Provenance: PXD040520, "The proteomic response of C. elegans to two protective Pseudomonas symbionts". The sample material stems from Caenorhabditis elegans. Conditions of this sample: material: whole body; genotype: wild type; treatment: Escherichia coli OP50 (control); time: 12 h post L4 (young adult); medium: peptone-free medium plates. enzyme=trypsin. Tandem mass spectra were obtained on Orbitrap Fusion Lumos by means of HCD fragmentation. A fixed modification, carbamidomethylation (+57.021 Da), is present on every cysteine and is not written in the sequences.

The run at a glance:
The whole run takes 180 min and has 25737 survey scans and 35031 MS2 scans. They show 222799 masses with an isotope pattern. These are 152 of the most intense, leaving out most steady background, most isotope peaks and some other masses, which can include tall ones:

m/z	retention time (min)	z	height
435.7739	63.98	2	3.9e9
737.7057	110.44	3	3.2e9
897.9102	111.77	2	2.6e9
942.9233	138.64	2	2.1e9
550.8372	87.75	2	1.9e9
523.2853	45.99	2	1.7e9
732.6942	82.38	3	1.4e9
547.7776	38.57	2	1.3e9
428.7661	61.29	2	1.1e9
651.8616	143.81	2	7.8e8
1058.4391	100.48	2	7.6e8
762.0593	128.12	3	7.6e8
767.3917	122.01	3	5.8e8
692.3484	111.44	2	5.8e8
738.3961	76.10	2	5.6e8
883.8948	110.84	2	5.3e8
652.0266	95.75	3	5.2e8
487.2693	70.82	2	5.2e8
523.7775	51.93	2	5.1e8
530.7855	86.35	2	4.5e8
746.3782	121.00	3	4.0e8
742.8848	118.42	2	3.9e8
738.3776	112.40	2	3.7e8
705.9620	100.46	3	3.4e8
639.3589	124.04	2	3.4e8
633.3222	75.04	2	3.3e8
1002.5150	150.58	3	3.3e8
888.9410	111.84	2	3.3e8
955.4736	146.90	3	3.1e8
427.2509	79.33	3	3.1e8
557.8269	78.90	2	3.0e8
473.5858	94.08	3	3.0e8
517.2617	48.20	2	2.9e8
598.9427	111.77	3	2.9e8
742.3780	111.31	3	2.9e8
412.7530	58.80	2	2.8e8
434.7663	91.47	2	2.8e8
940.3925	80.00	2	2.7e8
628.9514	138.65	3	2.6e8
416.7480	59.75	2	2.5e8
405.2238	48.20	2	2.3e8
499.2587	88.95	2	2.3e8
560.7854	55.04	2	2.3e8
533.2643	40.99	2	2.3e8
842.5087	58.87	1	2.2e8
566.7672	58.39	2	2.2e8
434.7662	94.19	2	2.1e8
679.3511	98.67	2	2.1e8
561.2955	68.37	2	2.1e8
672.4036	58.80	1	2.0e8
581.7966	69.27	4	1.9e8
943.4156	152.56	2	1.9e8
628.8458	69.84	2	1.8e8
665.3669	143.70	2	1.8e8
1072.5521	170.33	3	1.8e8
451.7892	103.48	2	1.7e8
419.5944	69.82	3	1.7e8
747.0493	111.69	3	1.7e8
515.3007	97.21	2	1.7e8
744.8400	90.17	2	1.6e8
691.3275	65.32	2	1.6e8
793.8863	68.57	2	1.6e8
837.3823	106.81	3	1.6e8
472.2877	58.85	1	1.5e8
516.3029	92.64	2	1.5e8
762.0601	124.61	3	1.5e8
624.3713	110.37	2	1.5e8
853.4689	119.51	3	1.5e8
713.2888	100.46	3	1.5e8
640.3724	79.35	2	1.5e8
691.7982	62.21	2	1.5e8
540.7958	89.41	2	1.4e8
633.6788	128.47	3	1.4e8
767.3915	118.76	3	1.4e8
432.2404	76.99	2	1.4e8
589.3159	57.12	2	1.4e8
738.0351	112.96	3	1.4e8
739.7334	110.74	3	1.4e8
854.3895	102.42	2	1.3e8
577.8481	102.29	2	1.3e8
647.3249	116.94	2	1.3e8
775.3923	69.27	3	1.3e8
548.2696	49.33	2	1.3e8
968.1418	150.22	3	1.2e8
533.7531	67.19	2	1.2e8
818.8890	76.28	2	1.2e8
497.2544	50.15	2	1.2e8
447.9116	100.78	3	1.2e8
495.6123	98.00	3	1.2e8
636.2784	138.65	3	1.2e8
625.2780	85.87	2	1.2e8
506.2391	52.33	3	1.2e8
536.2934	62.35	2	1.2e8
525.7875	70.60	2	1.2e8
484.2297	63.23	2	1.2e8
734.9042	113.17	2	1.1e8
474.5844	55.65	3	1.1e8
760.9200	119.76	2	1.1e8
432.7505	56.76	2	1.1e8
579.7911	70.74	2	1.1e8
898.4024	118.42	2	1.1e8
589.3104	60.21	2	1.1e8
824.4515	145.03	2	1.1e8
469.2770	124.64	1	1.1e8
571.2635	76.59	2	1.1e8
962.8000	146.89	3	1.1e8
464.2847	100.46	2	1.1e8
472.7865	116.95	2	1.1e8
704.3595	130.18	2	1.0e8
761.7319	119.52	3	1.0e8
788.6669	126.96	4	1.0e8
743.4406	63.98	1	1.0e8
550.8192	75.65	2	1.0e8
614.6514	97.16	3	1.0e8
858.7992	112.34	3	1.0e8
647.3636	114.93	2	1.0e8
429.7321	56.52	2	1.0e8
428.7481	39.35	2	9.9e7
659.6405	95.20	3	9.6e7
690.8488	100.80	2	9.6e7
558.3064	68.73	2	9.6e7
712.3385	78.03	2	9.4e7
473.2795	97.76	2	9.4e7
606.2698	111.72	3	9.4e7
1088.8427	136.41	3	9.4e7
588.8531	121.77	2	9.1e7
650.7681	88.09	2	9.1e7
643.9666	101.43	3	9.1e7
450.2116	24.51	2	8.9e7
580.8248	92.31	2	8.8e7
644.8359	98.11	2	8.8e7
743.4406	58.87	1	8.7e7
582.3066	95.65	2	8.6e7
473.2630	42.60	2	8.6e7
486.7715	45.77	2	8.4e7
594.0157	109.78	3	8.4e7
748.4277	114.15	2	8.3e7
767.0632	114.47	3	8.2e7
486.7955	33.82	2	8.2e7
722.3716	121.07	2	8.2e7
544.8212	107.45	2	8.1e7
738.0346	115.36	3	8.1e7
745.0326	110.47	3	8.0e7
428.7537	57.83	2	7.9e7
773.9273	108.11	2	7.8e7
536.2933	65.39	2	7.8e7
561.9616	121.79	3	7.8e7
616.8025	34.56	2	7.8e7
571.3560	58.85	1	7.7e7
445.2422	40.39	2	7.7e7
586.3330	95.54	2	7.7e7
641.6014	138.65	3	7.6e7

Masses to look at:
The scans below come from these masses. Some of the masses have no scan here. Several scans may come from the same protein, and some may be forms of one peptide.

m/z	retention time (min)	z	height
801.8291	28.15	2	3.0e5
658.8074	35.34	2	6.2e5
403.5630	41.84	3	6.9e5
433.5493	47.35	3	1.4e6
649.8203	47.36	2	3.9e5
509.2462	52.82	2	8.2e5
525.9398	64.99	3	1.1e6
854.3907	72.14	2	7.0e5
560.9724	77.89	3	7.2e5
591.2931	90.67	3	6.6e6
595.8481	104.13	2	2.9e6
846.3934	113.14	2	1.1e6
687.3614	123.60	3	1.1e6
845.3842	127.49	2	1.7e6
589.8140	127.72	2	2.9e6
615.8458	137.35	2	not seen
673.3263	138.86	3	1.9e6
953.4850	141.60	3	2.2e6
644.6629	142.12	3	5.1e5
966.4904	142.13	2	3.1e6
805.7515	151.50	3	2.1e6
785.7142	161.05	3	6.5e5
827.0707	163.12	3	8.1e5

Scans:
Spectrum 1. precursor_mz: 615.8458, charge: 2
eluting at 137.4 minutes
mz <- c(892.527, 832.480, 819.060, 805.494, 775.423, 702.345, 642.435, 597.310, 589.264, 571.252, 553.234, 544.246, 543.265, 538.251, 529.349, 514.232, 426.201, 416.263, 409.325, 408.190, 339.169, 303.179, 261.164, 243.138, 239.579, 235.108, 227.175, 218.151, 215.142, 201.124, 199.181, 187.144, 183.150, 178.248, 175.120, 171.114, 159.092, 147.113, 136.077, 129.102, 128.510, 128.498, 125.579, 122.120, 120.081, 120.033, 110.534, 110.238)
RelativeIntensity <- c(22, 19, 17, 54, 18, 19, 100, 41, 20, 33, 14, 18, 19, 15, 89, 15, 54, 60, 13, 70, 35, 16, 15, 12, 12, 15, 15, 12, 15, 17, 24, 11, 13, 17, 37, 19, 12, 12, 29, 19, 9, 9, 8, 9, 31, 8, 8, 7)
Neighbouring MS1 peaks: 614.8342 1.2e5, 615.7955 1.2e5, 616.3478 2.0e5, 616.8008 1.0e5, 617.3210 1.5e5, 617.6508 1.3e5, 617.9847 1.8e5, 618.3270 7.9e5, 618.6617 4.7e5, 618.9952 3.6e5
Candidate: (-17.03)-QLNSYIILQR
Reliability: high
Ions assigned: 642.435 is y5, 529.349 is y4, 408.190 is b4-18, 416.263 is y3, 805.494 is y6, 426.201 is b4, 175.120 is y1, 339.169 is b3, 571.252 is b5-18, 136.077 is immonium Y, 199.181 is II-28 internal, 892.527 is y7, 589.264 is b5, 702.345 is b6, 303.179 is y2, 227.175 is II internal

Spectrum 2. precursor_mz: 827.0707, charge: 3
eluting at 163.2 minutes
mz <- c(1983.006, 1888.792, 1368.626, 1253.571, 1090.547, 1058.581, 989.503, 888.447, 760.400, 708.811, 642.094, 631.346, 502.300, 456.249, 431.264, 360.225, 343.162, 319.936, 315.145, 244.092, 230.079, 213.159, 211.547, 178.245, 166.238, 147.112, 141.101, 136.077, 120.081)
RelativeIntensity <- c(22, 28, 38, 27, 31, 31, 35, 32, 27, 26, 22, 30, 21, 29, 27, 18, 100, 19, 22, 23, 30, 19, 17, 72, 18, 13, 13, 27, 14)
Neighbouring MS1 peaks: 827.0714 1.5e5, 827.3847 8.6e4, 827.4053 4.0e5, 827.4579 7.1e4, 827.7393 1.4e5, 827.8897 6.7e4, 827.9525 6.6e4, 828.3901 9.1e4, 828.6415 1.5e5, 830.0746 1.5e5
Candidate: NDLLVEIWQDYTTQEEAAAAAK
Reliability: high
Ions assigned: 343.162 is b3, 1368.626 is y13, 989.503 is y10, 888.447 is y9, 1090.547 is y11, 230.079 is b2, 631.346 is y7, 456.249 is b4, 136.077 is immonium Y, 760.400 is y8, 431.264 is y5, 244.092 is QD internal, 315.145 is WQ internal, 502.300 is y6, 213.159 is LV internal, 360.225 is y4, 147.112 is y1

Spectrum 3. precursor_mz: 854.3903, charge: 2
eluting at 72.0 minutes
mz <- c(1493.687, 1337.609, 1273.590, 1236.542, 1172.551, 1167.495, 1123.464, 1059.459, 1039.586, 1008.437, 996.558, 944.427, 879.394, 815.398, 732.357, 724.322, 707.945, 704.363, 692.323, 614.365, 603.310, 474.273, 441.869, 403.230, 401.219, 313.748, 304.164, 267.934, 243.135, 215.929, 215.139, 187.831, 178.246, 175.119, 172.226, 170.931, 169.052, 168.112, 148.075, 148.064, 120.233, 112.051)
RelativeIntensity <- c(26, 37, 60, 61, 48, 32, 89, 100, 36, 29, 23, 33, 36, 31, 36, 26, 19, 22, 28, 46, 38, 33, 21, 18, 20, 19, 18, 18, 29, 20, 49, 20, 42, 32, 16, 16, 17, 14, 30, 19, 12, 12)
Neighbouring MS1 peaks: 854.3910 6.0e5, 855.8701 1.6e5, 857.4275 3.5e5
Candidate: LEQTLDEM(+15.99)EEAVER
Reliability: high
Ions assigned: 1059.459 is y9-64, 1123.464 is y9, 1236.542 is y10, 1273.590 is y11-64, 215.139 is a2, 1172.551 is y10-64, 603.310 is y5, 1337.609 is y11, 879.394 is y7, 732.357 is y6, 474.273 is y4, 175.119 is y1, 815.398 is y7-64, 243.135 is b2, 1008.437 is y8, 724.322 is y12-18^2, 304.164 is y2, 403.230 is y3

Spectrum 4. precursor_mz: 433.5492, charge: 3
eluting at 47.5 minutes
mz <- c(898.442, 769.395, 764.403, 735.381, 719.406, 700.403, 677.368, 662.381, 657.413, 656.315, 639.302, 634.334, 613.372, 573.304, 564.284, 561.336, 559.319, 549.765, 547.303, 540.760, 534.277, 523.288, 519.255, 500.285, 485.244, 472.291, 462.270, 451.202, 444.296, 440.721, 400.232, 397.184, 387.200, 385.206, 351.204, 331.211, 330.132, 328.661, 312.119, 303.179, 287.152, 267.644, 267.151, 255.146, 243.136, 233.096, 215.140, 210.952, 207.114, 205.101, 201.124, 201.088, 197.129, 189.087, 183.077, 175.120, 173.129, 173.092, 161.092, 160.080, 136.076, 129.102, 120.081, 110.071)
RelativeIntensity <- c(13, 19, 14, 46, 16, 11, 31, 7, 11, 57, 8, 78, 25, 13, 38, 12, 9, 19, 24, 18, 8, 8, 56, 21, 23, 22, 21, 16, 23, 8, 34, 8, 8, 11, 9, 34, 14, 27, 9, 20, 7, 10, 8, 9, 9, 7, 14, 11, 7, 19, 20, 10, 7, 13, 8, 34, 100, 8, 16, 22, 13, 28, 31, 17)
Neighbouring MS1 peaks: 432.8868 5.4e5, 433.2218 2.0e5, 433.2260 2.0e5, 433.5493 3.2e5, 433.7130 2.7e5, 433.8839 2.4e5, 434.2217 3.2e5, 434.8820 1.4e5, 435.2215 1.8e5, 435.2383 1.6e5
Candidate: SLEAELHSEQR
Reliability: high
Ions assigned: 173.129 is a2, 656.315 is y5, 519.255 is y4, 175.120 is y1, 328.661 is y5^2, 485.244 is y8^2, 201.124 is b2, 303.179 is y2, 769.395 is y6, 549.765 is y9^2, 540.760 is y9-18^2, 110.071 is immonium H, 330.132 is EAE internal, 898.442 is y7, 385.206 is y6^2, 312.119 is EAE-18 internal, 440.721 is y7-18^2

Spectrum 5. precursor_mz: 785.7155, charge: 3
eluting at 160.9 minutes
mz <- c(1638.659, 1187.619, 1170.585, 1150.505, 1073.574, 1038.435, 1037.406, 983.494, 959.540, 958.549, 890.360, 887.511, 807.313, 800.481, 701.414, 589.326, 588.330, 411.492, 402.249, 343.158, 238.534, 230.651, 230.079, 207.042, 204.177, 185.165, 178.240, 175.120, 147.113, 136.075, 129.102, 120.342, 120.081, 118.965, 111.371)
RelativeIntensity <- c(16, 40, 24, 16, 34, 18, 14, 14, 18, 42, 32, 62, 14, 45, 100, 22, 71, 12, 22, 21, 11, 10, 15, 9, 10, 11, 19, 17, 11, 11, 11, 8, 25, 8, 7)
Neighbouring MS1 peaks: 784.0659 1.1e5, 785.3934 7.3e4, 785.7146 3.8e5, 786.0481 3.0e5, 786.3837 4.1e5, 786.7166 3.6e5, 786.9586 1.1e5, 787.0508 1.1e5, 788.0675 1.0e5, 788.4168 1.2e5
Candidate: TEDM(+15.99)SNLTFLNDASVLWNLR
Reliability: high
Ions assigned: 701.414 is y5, 588.330 is y4, 887.511 is y7, 800.481 is y6, 958.549 is y8, 1187.619 is y10, 1073.574 is y9, 890.360 is b8-18, 120.081 is immonium F, 1170.585 is y10-17, 402.249 is y3, 175.120 is y1, 1150.505 is b10-18, 230.079 is ND internal, 807.313 is b7

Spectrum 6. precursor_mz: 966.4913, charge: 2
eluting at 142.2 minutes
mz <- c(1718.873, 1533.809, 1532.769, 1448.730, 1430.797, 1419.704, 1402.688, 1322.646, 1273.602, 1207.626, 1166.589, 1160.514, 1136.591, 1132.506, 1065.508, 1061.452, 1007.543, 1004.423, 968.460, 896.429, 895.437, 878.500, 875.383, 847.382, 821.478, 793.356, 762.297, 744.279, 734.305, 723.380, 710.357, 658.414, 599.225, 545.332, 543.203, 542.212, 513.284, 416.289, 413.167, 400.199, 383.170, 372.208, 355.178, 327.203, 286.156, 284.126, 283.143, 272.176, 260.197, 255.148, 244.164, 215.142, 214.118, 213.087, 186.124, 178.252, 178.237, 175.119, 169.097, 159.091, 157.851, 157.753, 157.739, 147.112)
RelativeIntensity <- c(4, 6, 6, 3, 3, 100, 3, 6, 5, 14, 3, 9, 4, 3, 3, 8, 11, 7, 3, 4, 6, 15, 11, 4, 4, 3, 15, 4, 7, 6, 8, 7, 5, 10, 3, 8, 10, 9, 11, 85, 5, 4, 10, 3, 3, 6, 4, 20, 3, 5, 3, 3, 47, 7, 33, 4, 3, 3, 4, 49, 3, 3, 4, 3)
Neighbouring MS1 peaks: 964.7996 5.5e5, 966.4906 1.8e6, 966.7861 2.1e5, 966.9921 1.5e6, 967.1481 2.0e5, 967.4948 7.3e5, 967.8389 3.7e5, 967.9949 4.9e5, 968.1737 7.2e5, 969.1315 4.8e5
Candidate: NVWIPDAEEGYIEGVIK
Reliability: high
Ions assigned: 1419.704 is y13, 400.199 is b3, 159.091 is immonium W, 214.118 is b2, 186.124 is a2, 878.500 is y8, 1207.626 is y11, 1007.543 is y9, 413.167 is PDAE internal, 545.332 is y5, 513.284 is b4, 416.289 is y4, 710.357 is y13^2, 542.212 is PDAEE internal, 213.087 is PD internal, 658.414 is y6, 284.126 is PDA internal, 1322.646 is y12, 383.170 is b3-17, 1136.591 is y10, 821.478 is y7, 372.208 is a3, 1718.873 is y15, 260.197 is y2, 147.112 is y1, 1402.688 is y13-17, 286.156 is VW internal

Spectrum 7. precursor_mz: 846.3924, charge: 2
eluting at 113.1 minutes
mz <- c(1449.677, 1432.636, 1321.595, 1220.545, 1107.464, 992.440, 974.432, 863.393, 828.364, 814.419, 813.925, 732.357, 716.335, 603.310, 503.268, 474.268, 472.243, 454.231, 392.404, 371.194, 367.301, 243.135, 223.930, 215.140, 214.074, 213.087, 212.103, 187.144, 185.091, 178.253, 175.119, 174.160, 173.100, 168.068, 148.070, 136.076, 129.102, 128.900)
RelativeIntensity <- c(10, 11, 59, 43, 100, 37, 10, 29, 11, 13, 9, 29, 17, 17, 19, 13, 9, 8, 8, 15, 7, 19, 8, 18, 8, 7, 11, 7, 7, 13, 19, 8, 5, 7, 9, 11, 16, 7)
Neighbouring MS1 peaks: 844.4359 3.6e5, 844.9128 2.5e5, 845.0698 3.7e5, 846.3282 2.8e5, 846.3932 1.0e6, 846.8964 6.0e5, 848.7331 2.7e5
Relative to scan 3, the neutral mass is about 16.00 Da lighter. Recurring here: that scan's b2, y1, y4, y5 and y6. Moved by the same mass: scan 3's y7 to 863.393, y8 to 992.440, y9 to 1107.464, y10 to 1220.545, y11 to 1321.595.
Candidate: LEQTLDEMEEAVER
Reliability: high
Ions assigned: 1107.464 is y9, 1321.595 is y11, 1220.545 is y10, 992.440 is y8, 732.357 is y6, 863.393 is y7, 175.119 is y1, 243.135 is b2, 215.140 is a2, 603.310 is y5, 716.335 is y12-18^2, 371.194 is b3, 474.268 is y4, 1432.636 is y12-17, 1449.677 is y12, 974.432 is y8-18, 472.243 is b4, 454.231 is b4-18

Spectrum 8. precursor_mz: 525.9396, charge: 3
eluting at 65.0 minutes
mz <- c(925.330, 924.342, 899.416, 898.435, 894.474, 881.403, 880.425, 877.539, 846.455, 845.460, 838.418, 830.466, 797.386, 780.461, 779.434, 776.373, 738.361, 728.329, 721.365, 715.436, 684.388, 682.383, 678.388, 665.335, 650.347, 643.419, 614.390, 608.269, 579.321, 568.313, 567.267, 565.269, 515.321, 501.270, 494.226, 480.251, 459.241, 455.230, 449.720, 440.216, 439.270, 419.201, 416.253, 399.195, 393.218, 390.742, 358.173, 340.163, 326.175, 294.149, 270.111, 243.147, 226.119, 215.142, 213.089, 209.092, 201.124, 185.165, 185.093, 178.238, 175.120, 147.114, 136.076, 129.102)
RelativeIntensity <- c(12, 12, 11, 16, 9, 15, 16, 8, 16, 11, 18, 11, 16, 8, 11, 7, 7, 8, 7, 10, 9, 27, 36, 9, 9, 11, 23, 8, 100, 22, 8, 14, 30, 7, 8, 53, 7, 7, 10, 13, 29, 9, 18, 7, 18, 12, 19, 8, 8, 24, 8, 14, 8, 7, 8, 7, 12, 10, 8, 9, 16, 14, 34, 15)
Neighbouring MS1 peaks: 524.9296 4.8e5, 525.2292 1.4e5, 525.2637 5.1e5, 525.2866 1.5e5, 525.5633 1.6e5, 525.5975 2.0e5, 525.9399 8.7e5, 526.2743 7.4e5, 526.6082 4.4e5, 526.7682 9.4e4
Candidate: NKDPLNDTVVSVM(+15.99)K
Reliability: high
Ions assigned: 579.321 is y5, 480.251 is y4, 678.388 is y6, 515.321 is y5-64, 294.149 is y2, 614.390 is y6-64, 568.313 is b5, 358.173 is b3, 416.253 is y4-64, 393.218 is y3, 898.435 is b8, 880.425 is b8-18, 797.386 is b7, 881.403 is b8-17, 129.102 is y1-18, 243.147 is b2, 147.114 is y1, 440.216 is DPLN internal, 201.124 is TV internal, 779.434 is y7, 830.466 is y8-64, 449.720 is b8^2, 715.436 is y7-64, 894.474 is y8, 665.335 is b6-17, 185.093 is DP-28 internal, 340.163 is b3-18, 226.119 is b2-17, 213.089 is DP internal, 326.175 is DPL internal, 399.195 is b7^2, 455.230 is b4

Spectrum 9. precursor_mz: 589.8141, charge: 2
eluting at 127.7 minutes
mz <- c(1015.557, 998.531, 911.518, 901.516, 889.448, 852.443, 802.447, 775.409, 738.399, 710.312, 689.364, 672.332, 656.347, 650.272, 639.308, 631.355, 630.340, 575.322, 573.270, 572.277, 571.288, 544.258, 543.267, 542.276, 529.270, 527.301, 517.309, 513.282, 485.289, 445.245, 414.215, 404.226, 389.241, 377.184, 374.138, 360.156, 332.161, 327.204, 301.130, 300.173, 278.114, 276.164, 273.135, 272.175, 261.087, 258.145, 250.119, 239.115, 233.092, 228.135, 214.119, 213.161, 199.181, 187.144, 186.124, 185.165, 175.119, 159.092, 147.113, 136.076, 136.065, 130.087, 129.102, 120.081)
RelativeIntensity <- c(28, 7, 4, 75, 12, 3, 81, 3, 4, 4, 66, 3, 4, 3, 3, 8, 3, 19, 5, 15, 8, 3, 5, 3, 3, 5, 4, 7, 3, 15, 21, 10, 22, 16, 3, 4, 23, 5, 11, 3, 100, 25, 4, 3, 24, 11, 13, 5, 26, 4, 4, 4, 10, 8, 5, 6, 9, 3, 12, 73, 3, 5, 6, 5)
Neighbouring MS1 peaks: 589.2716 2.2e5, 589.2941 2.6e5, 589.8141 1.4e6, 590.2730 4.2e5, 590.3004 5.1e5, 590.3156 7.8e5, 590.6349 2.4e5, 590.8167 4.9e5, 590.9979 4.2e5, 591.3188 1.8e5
Candidate: YNVLNWLEK
Reliability: high
Ions assigned: 278.114 is b2, 802.447 is y6, 901.516 is y7, 136.076 is immonium Y, 689.364 is y5, 1015.557 is y8, 261.087 is b2-17, 389.241 is y3, 414.215 is LNW internal, 575.322 is y4, 377.184 is b3, 250.119 is a2, 147.113 is y1, 301.130 is NW internal, 258.145 is y2-18, 513.282 is VLNW internal, 998.531 is y8-17, 129.102 is y1-18, 185.165 is VL-28 internal, 186.124 is NV-28 internal, 327.204 is NVL internal, 527.301 is LNWL internal, 130.087 is y1-17, 228.135 is LN internal, 273.135 is NW-28 internal, 213.161 is VL internal, 214.119 is NV internal, 360.156 is b3-17, 272.175 is WL-28 internal, 672.332 is y5-17, 159.092 is immonium W, 300.173 is WL internal

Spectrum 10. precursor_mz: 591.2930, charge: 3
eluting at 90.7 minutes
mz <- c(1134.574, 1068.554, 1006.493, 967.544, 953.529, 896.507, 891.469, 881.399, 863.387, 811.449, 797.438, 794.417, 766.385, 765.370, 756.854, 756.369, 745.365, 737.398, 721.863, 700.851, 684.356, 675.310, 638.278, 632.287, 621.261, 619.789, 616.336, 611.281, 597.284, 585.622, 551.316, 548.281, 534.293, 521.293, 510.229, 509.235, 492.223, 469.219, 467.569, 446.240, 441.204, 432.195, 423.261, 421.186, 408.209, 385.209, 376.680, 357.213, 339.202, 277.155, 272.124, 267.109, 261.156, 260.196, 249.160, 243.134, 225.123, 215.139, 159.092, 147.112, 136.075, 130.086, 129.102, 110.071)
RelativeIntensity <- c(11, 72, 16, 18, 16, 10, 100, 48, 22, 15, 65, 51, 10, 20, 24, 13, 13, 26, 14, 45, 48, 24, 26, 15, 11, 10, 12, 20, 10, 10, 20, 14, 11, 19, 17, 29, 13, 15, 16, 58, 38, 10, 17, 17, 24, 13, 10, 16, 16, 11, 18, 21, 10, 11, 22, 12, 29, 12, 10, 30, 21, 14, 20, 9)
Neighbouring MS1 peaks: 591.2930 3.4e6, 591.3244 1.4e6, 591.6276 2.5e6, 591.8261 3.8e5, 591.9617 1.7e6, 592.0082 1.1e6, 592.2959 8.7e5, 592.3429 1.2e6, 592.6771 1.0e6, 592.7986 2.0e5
Candidate: (+42.01)-SLEHEKDPGWQYLK
Reliability: high
Ions assigned: 891.469 is y7, 446.240 is y7^2, 794.417 is y6, 881.399 is b7, 700.851 is y11^2, 441.204 is b7^2, 147.112 is y1, 509.235 is b4, 225.123 is b2-18, 737.398 is y5, 638.278 is b5, 675.310 is b11^2, 863.387 is b7-18, 249.160 is YL-28 internal, 267.109 is EH internal, 136.075 is immonium Y, 611.281 is b10^2, 551.316 is y4, 129.102 is y1-18, 765.370 is y12^2, 423.261 is y3, 510.229 is HEKD internal, 1006.493 is y8, 467.569 is y11^3, 632.287 is PGWQY internal, 469.219 is PGWQ internal, 548.281 is y13^3, 130.086 is y1-17, 745.365 is PGWQYL internal, 756.369 is y12-18^2, 215.139 is a2, 243.134 is b2, 534.293 is y4-17, 260.196 is y2, 277.155 is YL internal, 159.092 is immonium W, 432.195 is b7-18^2, 585.622 is precursor-17^3, 110.071 is immonium H

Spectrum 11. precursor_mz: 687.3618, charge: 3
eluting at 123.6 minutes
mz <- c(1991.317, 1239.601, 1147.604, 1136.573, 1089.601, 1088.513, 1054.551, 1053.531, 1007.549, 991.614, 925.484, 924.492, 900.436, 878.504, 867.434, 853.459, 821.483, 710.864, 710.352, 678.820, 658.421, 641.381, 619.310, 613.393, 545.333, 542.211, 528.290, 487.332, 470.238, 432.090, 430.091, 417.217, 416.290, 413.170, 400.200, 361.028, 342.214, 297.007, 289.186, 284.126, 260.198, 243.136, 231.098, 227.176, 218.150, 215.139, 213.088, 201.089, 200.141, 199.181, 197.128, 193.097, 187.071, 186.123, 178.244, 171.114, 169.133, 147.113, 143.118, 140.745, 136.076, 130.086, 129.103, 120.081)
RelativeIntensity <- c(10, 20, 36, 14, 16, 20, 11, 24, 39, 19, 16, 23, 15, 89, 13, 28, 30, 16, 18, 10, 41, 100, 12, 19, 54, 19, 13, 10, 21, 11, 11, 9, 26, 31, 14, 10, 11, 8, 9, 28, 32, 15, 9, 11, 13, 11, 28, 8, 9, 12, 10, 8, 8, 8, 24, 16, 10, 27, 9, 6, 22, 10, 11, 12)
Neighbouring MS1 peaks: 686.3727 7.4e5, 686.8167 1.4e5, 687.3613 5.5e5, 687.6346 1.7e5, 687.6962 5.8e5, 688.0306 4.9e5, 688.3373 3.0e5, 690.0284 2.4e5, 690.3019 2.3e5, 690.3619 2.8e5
Relative to scan 6, the neutral mass is about 128.10 Da heavier. Shared peaks include that scan's y4, y5, y6, y7, y8, y9, y10 and y13^2. Shifted by that mass: scan 6's b2 to 342.214 (b3 here), b3 to 528.290 (b4 here), b4 to 641.381 (b5 here).
Candidate: KNVWIPDAEEGYIEGVIK
Reliability: high
Ions assigned: 641.381 is b5, 878.504 is y8, 545.333 is y5, 658.421 is y6, 1007.549 is y9, 260.198 is y2, 413.170 is PDAE internal, 821.483 is y7, 213.088 is PD internal, 853.459 is b7, 284.126 is PDA internal, 147.113 is y1, 416.290 is y4, 1053.531 is b9, 924.492 is b8, 136.076 is immonium Y, 1239.601 is b11, 542.211 is PDAEE internal, 710.352 is y13^2, 243.136 is IE internal, 1136.573 is y10, 400.200 is NVW internal, 528.290 is b4, 342.214 is b3, 129.103 is y1-18, 215.139 is IE-28 internal, 130.086 is y1-17, 201.089 is AE internal, 187.071 is DA internal

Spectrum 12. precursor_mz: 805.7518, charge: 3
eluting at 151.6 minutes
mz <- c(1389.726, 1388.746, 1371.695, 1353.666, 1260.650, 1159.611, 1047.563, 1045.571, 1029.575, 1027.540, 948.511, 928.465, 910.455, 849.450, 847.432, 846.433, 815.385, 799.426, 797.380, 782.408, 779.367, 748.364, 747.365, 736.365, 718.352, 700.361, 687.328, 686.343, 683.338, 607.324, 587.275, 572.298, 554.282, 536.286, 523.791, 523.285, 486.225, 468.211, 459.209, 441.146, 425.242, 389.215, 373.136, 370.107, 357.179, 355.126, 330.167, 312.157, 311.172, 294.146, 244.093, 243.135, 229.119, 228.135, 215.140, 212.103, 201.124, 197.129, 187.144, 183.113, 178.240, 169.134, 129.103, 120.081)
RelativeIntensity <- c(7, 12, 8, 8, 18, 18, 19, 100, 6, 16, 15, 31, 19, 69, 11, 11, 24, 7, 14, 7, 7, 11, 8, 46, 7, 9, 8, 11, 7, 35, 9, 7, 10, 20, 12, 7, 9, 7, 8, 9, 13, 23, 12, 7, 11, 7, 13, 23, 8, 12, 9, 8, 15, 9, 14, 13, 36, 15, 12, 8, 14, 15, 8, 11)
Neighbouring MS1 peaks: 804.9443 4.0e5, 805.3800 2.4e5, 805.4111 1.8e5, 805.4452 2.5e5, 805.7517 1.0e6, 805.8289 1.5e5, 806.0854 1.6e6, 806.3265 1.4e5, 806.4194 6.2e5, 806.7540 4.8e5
Candidate: EVTLEDQIVQTNPVLEAFGNAK
Reliability: high
Ions assigned: 1045.571 is y10, 849.450 is y8, 736.365 is y7, 201.124 is a2, 607.324 is y6, 928.465 is b8, 815.385 is b7, 312.157 is b3-18, 389.215 is y4, 536.286 is y5, 910.455 is b8-18, 1159.611 is y11, 1260.650 is y12, 1027.540 is b9, 169.134 is PV-28 internal, 197.129 is PV internal, 229.119 is b2, 948.511 is y9, 797.380 is b7-18, 215.140 is TL internal, 425.242 is b4-18, 330.167 is b3, 212.103 is NP internal, 373.136 is EDQ internal, 187.144 is TL-28 internal, 686.343 is y13-17^2, 120.081 is immonium F, 357.179 is DQI internal, 554.282 is b5-18, 244.093 is DQ internal, 228.135 is VQ internal, 486.225 is LEDQ internal, 459.209 is TLED internal, 1371.695 is y13-17, 687.328 is b6, 129.103 is y1-18, 1353.666 is b12-17, 311.172 is NPV internal, 243.135 is LE internal, 355.126 is EDQ-18 internal, 523.285 is y10^2, 572.298 is b5, 718.352 is y7-18

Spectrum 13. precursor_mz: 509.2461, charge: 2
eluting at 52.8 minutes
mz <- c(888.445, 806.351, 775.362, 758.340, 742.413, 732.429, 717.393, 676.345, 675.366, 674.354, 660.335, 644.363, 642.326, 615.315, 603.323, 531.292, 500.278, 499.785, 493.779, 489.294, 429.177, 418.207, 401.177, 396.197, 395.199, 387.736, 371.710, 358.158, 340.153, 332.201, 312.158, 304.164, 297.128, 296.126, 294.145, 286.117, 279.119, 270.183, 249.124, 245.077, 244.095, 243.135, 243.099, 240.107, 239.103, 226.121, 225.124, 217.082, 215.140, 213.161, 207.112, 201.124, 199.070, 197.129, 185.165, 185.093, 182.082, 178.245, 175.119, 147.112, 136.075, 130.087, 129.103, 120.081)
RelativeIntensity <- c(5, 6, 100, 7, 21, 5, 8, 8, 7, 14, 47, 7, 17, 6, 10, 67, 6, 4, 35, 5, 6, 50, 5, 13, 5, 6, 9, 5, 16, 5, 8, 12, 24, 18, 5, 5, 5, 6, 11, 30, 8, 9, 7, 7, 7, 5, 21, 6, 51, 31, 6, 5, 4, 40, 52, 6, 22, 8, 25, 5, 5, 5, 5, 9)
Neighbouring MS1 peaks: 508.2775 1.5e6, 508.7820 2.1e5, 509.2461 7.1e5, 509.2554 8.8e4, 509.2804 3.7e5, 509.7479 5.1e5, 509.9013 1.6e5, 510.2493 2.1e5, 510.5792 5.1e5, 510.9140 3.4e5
Candidate: ELDELNER
Reliability: high
Ions assigned: 775.362 is y6, 531.292 is y4, 215.140 is a2, 418.207 is y3, 660.335 is y5, 245.077 is DE internal, 175.119 is y1, 225.124 is b2-18, 642.326 is y5-18, 340.153 is b3-18, 304.164 is y2, 243.135 is b2, 244.095 is NE internal, 758.340 is y6-17, 217.082 is DE-28 internal, 358.158 is b3, 888.445 is y7, 401.177 is y3-17

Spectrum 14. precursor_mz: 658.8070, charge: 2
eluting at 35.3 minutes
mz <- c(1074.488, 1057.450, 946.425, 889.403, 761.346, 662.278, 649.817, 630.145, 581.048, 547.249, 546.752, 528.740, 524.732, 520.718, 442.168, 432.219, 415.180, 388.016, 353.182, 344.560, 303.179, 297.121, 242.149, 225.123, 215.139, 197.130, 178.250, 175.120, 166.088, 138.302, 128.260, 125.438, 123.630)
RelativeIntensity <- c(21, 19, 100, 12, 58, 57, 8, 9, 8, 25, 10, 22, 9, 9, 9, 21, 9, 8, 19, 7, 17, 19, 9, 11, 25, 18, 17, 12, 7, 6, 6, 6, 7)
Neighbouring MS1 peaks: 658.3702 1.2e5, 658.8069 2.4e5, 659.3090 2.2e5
Candidate: ELQGQVDDEQR
Reliability: high
Ions assigned: 946.425 is y8, 761.346 is y6, 662.278 is y5, 215.139 is a2, 547.249 is y4, 528.740 is y9-18^2, 432.219 is y3, 1074.488 is y9, 353.182 is b3-18, 1057.450 is y9-17, 303.179 is y2, 175.120 is y1, 889.403 is y7, 225.123 is b2-18, 242.149 is LQ internal

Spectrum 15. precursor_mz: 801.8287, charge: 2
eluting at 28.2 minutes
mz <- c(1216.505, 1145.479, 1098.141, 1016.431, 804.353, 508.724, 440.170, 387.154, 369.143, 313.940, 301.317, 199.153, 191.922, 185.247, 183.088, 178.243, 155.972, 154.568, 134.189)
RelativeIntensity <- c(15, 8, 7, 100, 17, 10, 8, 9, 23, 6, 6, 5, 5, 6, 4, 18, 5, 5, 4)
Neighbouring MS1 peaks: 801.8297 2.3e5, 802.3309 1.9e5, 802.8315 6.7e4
Candidate: EEQAEPDGQDEAER
Reliability: fairly high
Ions assigned: 1016.431 is y9, 369.143 is b3-18, 804.353 is y7, 1216.505 is y11, 508.724 is y9^2, 387.154 is b3, 1145.479 is y10

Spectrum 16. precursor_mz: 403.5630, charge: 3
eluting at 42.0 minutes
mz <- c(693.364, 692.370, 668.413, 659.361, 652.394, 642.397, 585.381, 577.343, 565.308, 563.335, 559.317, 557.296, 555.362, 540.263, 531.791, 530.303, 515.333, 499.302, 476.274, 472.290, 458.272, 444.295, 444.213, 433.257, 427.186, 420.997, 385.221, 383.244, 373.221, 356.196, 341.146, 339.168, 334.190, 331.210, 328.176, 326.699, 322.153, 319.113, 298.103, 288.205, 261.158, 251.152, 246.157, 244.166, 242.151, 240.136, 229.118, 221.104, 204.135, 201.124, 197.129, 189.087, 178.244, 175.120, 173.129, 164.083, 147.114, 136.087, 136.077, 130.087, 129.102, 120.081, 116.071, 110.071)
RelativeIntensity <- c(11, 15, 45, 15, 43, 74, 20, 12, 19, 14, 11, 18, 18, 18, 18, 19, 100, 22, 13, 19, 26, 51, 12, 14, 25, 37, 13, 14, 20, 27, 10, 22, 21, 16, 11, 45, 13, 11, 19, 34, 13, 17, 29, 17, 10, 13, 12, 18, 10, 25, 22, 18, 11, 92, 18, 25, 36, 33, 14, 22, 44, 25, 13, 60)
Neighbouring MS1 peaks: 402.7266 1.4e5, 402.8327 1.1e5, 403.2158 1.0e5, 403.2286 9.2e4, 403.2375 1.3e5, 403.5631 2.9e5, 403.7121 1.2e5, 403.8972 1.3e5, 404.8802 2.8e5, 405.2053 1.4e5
Candidate: KEADIHALGVR
Reliability: high
Ions assigned: 515.333 is y5, 175.120 is y1, 110.071 is immonium H, 444.295 is y4, 326.699 is y6^2, 652.394 is y6, 427.186 is b4-17, 339.168 is b6-17^2, 531.791 is y10-18^2, 540.263 is b5-17, 557.296 is b5, 331.210 is y3, 383.244 is y7^2, 476.274 is y9^2, 240.136 is b2-18, 444.213 is b4, 242.151 is ALG internal

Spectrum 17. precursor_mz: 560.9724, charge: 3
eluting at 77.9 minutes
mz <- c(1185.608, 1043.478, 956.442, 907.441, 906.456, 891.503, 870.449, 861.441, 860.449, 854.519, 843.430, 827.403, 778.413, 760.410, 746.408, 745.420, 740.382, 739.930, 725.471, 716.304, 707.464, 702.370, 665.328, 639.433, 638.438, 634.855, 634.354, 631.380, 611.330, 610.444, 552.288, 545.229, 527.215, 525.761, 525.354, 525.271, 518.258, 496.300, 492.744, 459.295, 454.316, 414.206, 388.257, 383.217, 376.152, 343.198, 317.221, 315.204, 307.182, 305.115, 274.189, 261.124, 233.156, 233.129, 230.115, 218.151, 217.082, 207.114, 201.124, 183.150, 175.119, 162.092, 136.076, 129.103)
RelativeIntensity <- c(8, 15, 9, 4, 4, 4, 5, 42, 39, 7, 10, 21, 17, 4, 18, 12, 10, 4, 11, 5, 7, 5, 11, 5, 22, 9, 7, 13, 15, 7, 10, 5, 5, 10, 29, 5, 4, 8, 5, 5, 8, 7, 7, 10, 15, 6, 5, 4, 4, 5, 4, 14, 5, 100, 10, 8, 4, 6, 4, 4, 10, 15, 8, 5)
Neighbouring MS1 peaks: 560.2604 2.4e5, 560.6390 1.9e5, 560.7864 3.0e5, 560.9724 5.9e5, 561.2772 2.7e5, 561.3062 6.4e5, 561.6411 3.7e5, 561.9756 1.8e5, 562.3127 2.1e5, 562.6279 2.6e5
Candidate: RLAIALSESEDLAHR
Reliability: high
Ions assigned: 525.354 is b5, 638.438 is b6, 827.403 is y7, 611.330 is y5, 1043.478 is y9, 725.471 is b7, 175.119 is y1, 740.382 is y6, 383.217 is y3, 956.442 is y8, 454.316 is b4, 496.300 is y4, 1185.608 is b11, 414.206 is y7^2, 707.464 is b7-18, 854.519 is b8, 610.444 is a6

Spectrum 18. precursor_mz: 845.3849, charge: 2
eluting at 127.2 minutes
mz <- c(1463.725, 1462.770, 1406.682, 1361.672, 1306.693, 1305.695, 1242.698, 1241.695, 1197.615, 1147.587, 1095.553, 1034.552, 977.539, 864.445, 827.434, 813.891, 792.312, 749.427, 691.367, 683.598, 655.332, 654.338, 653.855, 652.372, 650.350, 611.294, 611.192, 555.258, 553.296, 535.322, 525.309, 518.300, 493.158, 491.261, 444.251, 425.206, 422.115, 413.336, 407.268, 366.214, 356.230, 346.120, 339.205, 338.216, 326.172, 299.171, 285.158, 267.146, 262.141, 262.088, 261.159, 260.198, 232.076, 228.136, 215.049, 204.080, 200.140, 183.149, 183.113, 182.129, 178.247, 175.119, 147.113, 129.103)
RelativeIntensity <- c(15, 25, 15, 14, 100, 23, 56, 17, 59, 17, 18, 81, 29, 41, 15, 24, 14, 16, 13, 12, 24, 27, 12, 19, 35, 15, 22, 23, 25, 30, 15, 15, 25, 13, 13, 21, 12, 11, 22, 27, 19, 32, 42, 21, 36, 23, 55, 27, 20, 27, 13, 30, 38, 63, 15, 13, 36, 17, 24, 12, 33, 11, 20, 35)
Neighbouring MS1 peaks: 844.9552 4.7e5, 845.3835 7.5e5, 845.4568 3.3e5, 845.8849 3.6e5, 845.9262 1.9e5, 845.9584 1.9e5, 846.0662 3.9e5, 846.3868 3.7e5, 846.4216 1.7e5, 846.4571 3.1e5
Candidate: ACNM(+15.99)YGIDVDQFLK
Reliability: high
Ions assigned: 1034.552 is y9, 1197.615 is y10, 864.445 is y7, 232.076 is b2, 650.350 is y5, 129.103 is y1-18, 346.120 is b3, 260.198 is y2, 535.322 is y4, 977.539 is y8, 493.158 is b4, 407.268 is y3, 147.113 is y1, 749.427 is y6, 518.300 is y4-17, 204.080 is a2, 422.115 is CNM(+15.99) internal
Likely co-fragmented peptide: QVGVPLDNIVVFM(+15.99)NK/2 at m/z 844.96, with 228.136 is b2, 285.158 is b3, 555.258 is y4, 1095.553 is y9, 1305.695 is y11

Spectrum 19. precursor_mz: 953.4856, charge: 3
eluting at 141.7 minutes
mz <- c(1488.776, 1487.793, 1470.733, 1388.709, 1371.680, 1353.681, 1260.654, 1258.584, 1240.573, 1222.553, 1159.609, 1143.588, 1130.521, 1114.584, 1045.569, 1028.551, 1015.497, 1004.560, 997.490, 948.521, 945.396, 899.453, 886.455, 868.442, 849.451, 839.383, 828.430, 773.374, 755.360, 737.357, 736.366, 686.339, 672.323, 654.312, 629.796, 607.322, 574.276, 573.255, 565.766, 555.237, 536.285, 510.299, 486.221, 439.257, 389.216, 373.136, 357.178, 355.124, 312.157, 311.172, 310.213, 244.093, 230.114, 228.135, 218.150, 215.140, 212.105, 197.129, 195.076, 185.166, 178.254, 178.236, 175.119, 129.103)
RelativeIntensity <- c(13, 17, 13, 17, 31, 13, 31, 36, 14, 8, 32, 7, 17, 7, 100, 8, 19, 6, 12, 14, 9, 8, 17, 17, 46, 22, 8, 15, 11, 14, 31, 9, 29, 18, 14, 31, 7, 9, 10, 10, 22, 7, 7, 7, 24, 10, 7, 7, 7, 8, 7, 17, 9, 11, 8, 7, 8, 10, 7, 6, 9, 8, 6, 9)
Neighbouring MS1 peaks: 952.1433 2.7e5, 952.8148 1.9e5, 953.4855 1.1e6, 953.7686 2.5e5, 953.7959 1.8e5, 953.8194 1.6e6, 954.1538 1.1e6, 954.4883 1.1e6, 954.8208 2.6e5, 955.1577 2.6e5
Compared with scan 12, the neutral mass is about 443.20 Da heavier. Recurring here: that scan's y5, y6, y7, y8, y9, y10, y11 and y12. Shifted by that mass: scan 12's b2 to 672.323 (b6 here), b3 to 773.374 (b7 here), b5 to 1015.497 (b9 here), b6 to 1130.521 (b10 here), b7 to 1258.584 (b11 here).
Candidate: EGEKEVTLEDQIVQTNPVLEAFGNAK
Reliability: high
Ions assigned: 1045.569 is y10, 849.451 is y8, 1258.584 is b11, 1159.609 is y11, 607.322 is y6, 1371.680 is b12, 1260.654 is y12, 736.366 is y7, 672.323 is b6, 389.216 is y4, 536.285 is y5, 1015.497 is b9, 654.312 is b6-18, 1130.521 is b10, 1487.793 is y14, 244.093 is DQ internal, 886.455 is b8, 1388.709 is y13, 868.442 is b8-18, 773.374 is b7, 1240.573 is b11-18, 948.521 is y9, 629.796 is b11^2, 1470.733 is b13, 997.490 is b9-18, 755.360 is b7-18, 228.135 is VQ internal, 197.129 is PV internal, 373.136 is EDQ internal, 565.766 is b10^2, 555.237 is b5-18, 573.255 is b5, 230.114 is QT internal, 129.103 is y1-18, 686.339 is b12^2, 1028.551 is y10-17, 212.105 is NP internal, 311.172 is NPV internal, 218.150 is y2, 215.140 is TL internal, 310.213 is PVL internal, 439.257 is PVLE internal, 357.178 is DQI internal, 486.221 is LEDQ internal, 355.124 is EDQ-18 internal

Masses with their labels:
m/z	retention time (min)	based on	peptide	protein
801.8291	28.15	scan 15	EEQAEPDGQDEAER	myo-1
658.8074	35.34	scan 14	ELQGQVDDEQR	myo-1
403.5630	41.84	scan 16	KEADIHALGVR	myo-1
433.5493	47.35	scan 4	SLEAELHSEQR	myo-1
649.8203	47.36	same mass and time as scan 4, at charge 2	SLEAELHSEQR	myo-1
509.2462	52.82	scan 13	ELDELNER	myo-1
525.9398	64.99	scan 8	NKDPLNDTVVSVM(+15.99)K	myo-1
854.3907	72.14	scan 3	LEQTLDEM(+15.99)EEAVER	myo-1
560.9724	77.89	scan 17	RLAIALSESEDLAHR	myo-1
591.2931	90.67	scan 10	(+42.01)-SLEHEKDPGWQYLK	myo-1
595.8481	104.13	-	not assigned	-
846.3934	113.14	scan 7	LEQTLDEMEEAVER	myo-1
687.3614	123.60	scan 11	KNVWIPDAEEGYIEGVIK	myo-1
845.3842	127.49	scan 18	ACNM(+15.99)YGIDVDQFLK	myo-1
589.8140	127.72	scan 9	YNVLNWLEK	myo-1
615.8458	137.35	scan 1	(-17.03)-QLNSYIILQR	myo-1
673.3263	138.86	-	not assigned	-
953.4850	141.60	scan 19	EGEKEVTLEDQIVQTNPVLEAFGNAK	myo-1
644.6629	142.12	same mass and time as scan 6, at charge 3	NVWIPDAEEGYIEGVIK	myo-1
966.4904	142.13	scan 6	NVWIPDAEEGYIEGVIK	myo-1
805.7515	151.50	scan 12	EVTLEDQIVQTNPVLEAFGNAK	myo-1
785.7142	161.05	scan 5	TEDM(+15.99)SNLTFLNDASVLWNLR	myo-1
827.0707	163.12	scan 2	NDLLVEIWQDYTTQEEAAAAAK	myo-1

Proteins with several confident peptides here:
- Scans 1, 2, 3, 4, 5, 6, 7, 8, 9, 10, 11, 12, 13, 14, 15, 16, 17, 18 and 19: 18 peptides of Myosin-1 (myo-1, P02567). These scans cover residues 2-15, 33-50, 86-105, 207-232, 368-395, 588-610, 615-636, 814-823, 1034-1047, 1090-1100, 1149-1156, 1659-1669, 1684-1698 and 1828-1838 of its 1938 residues.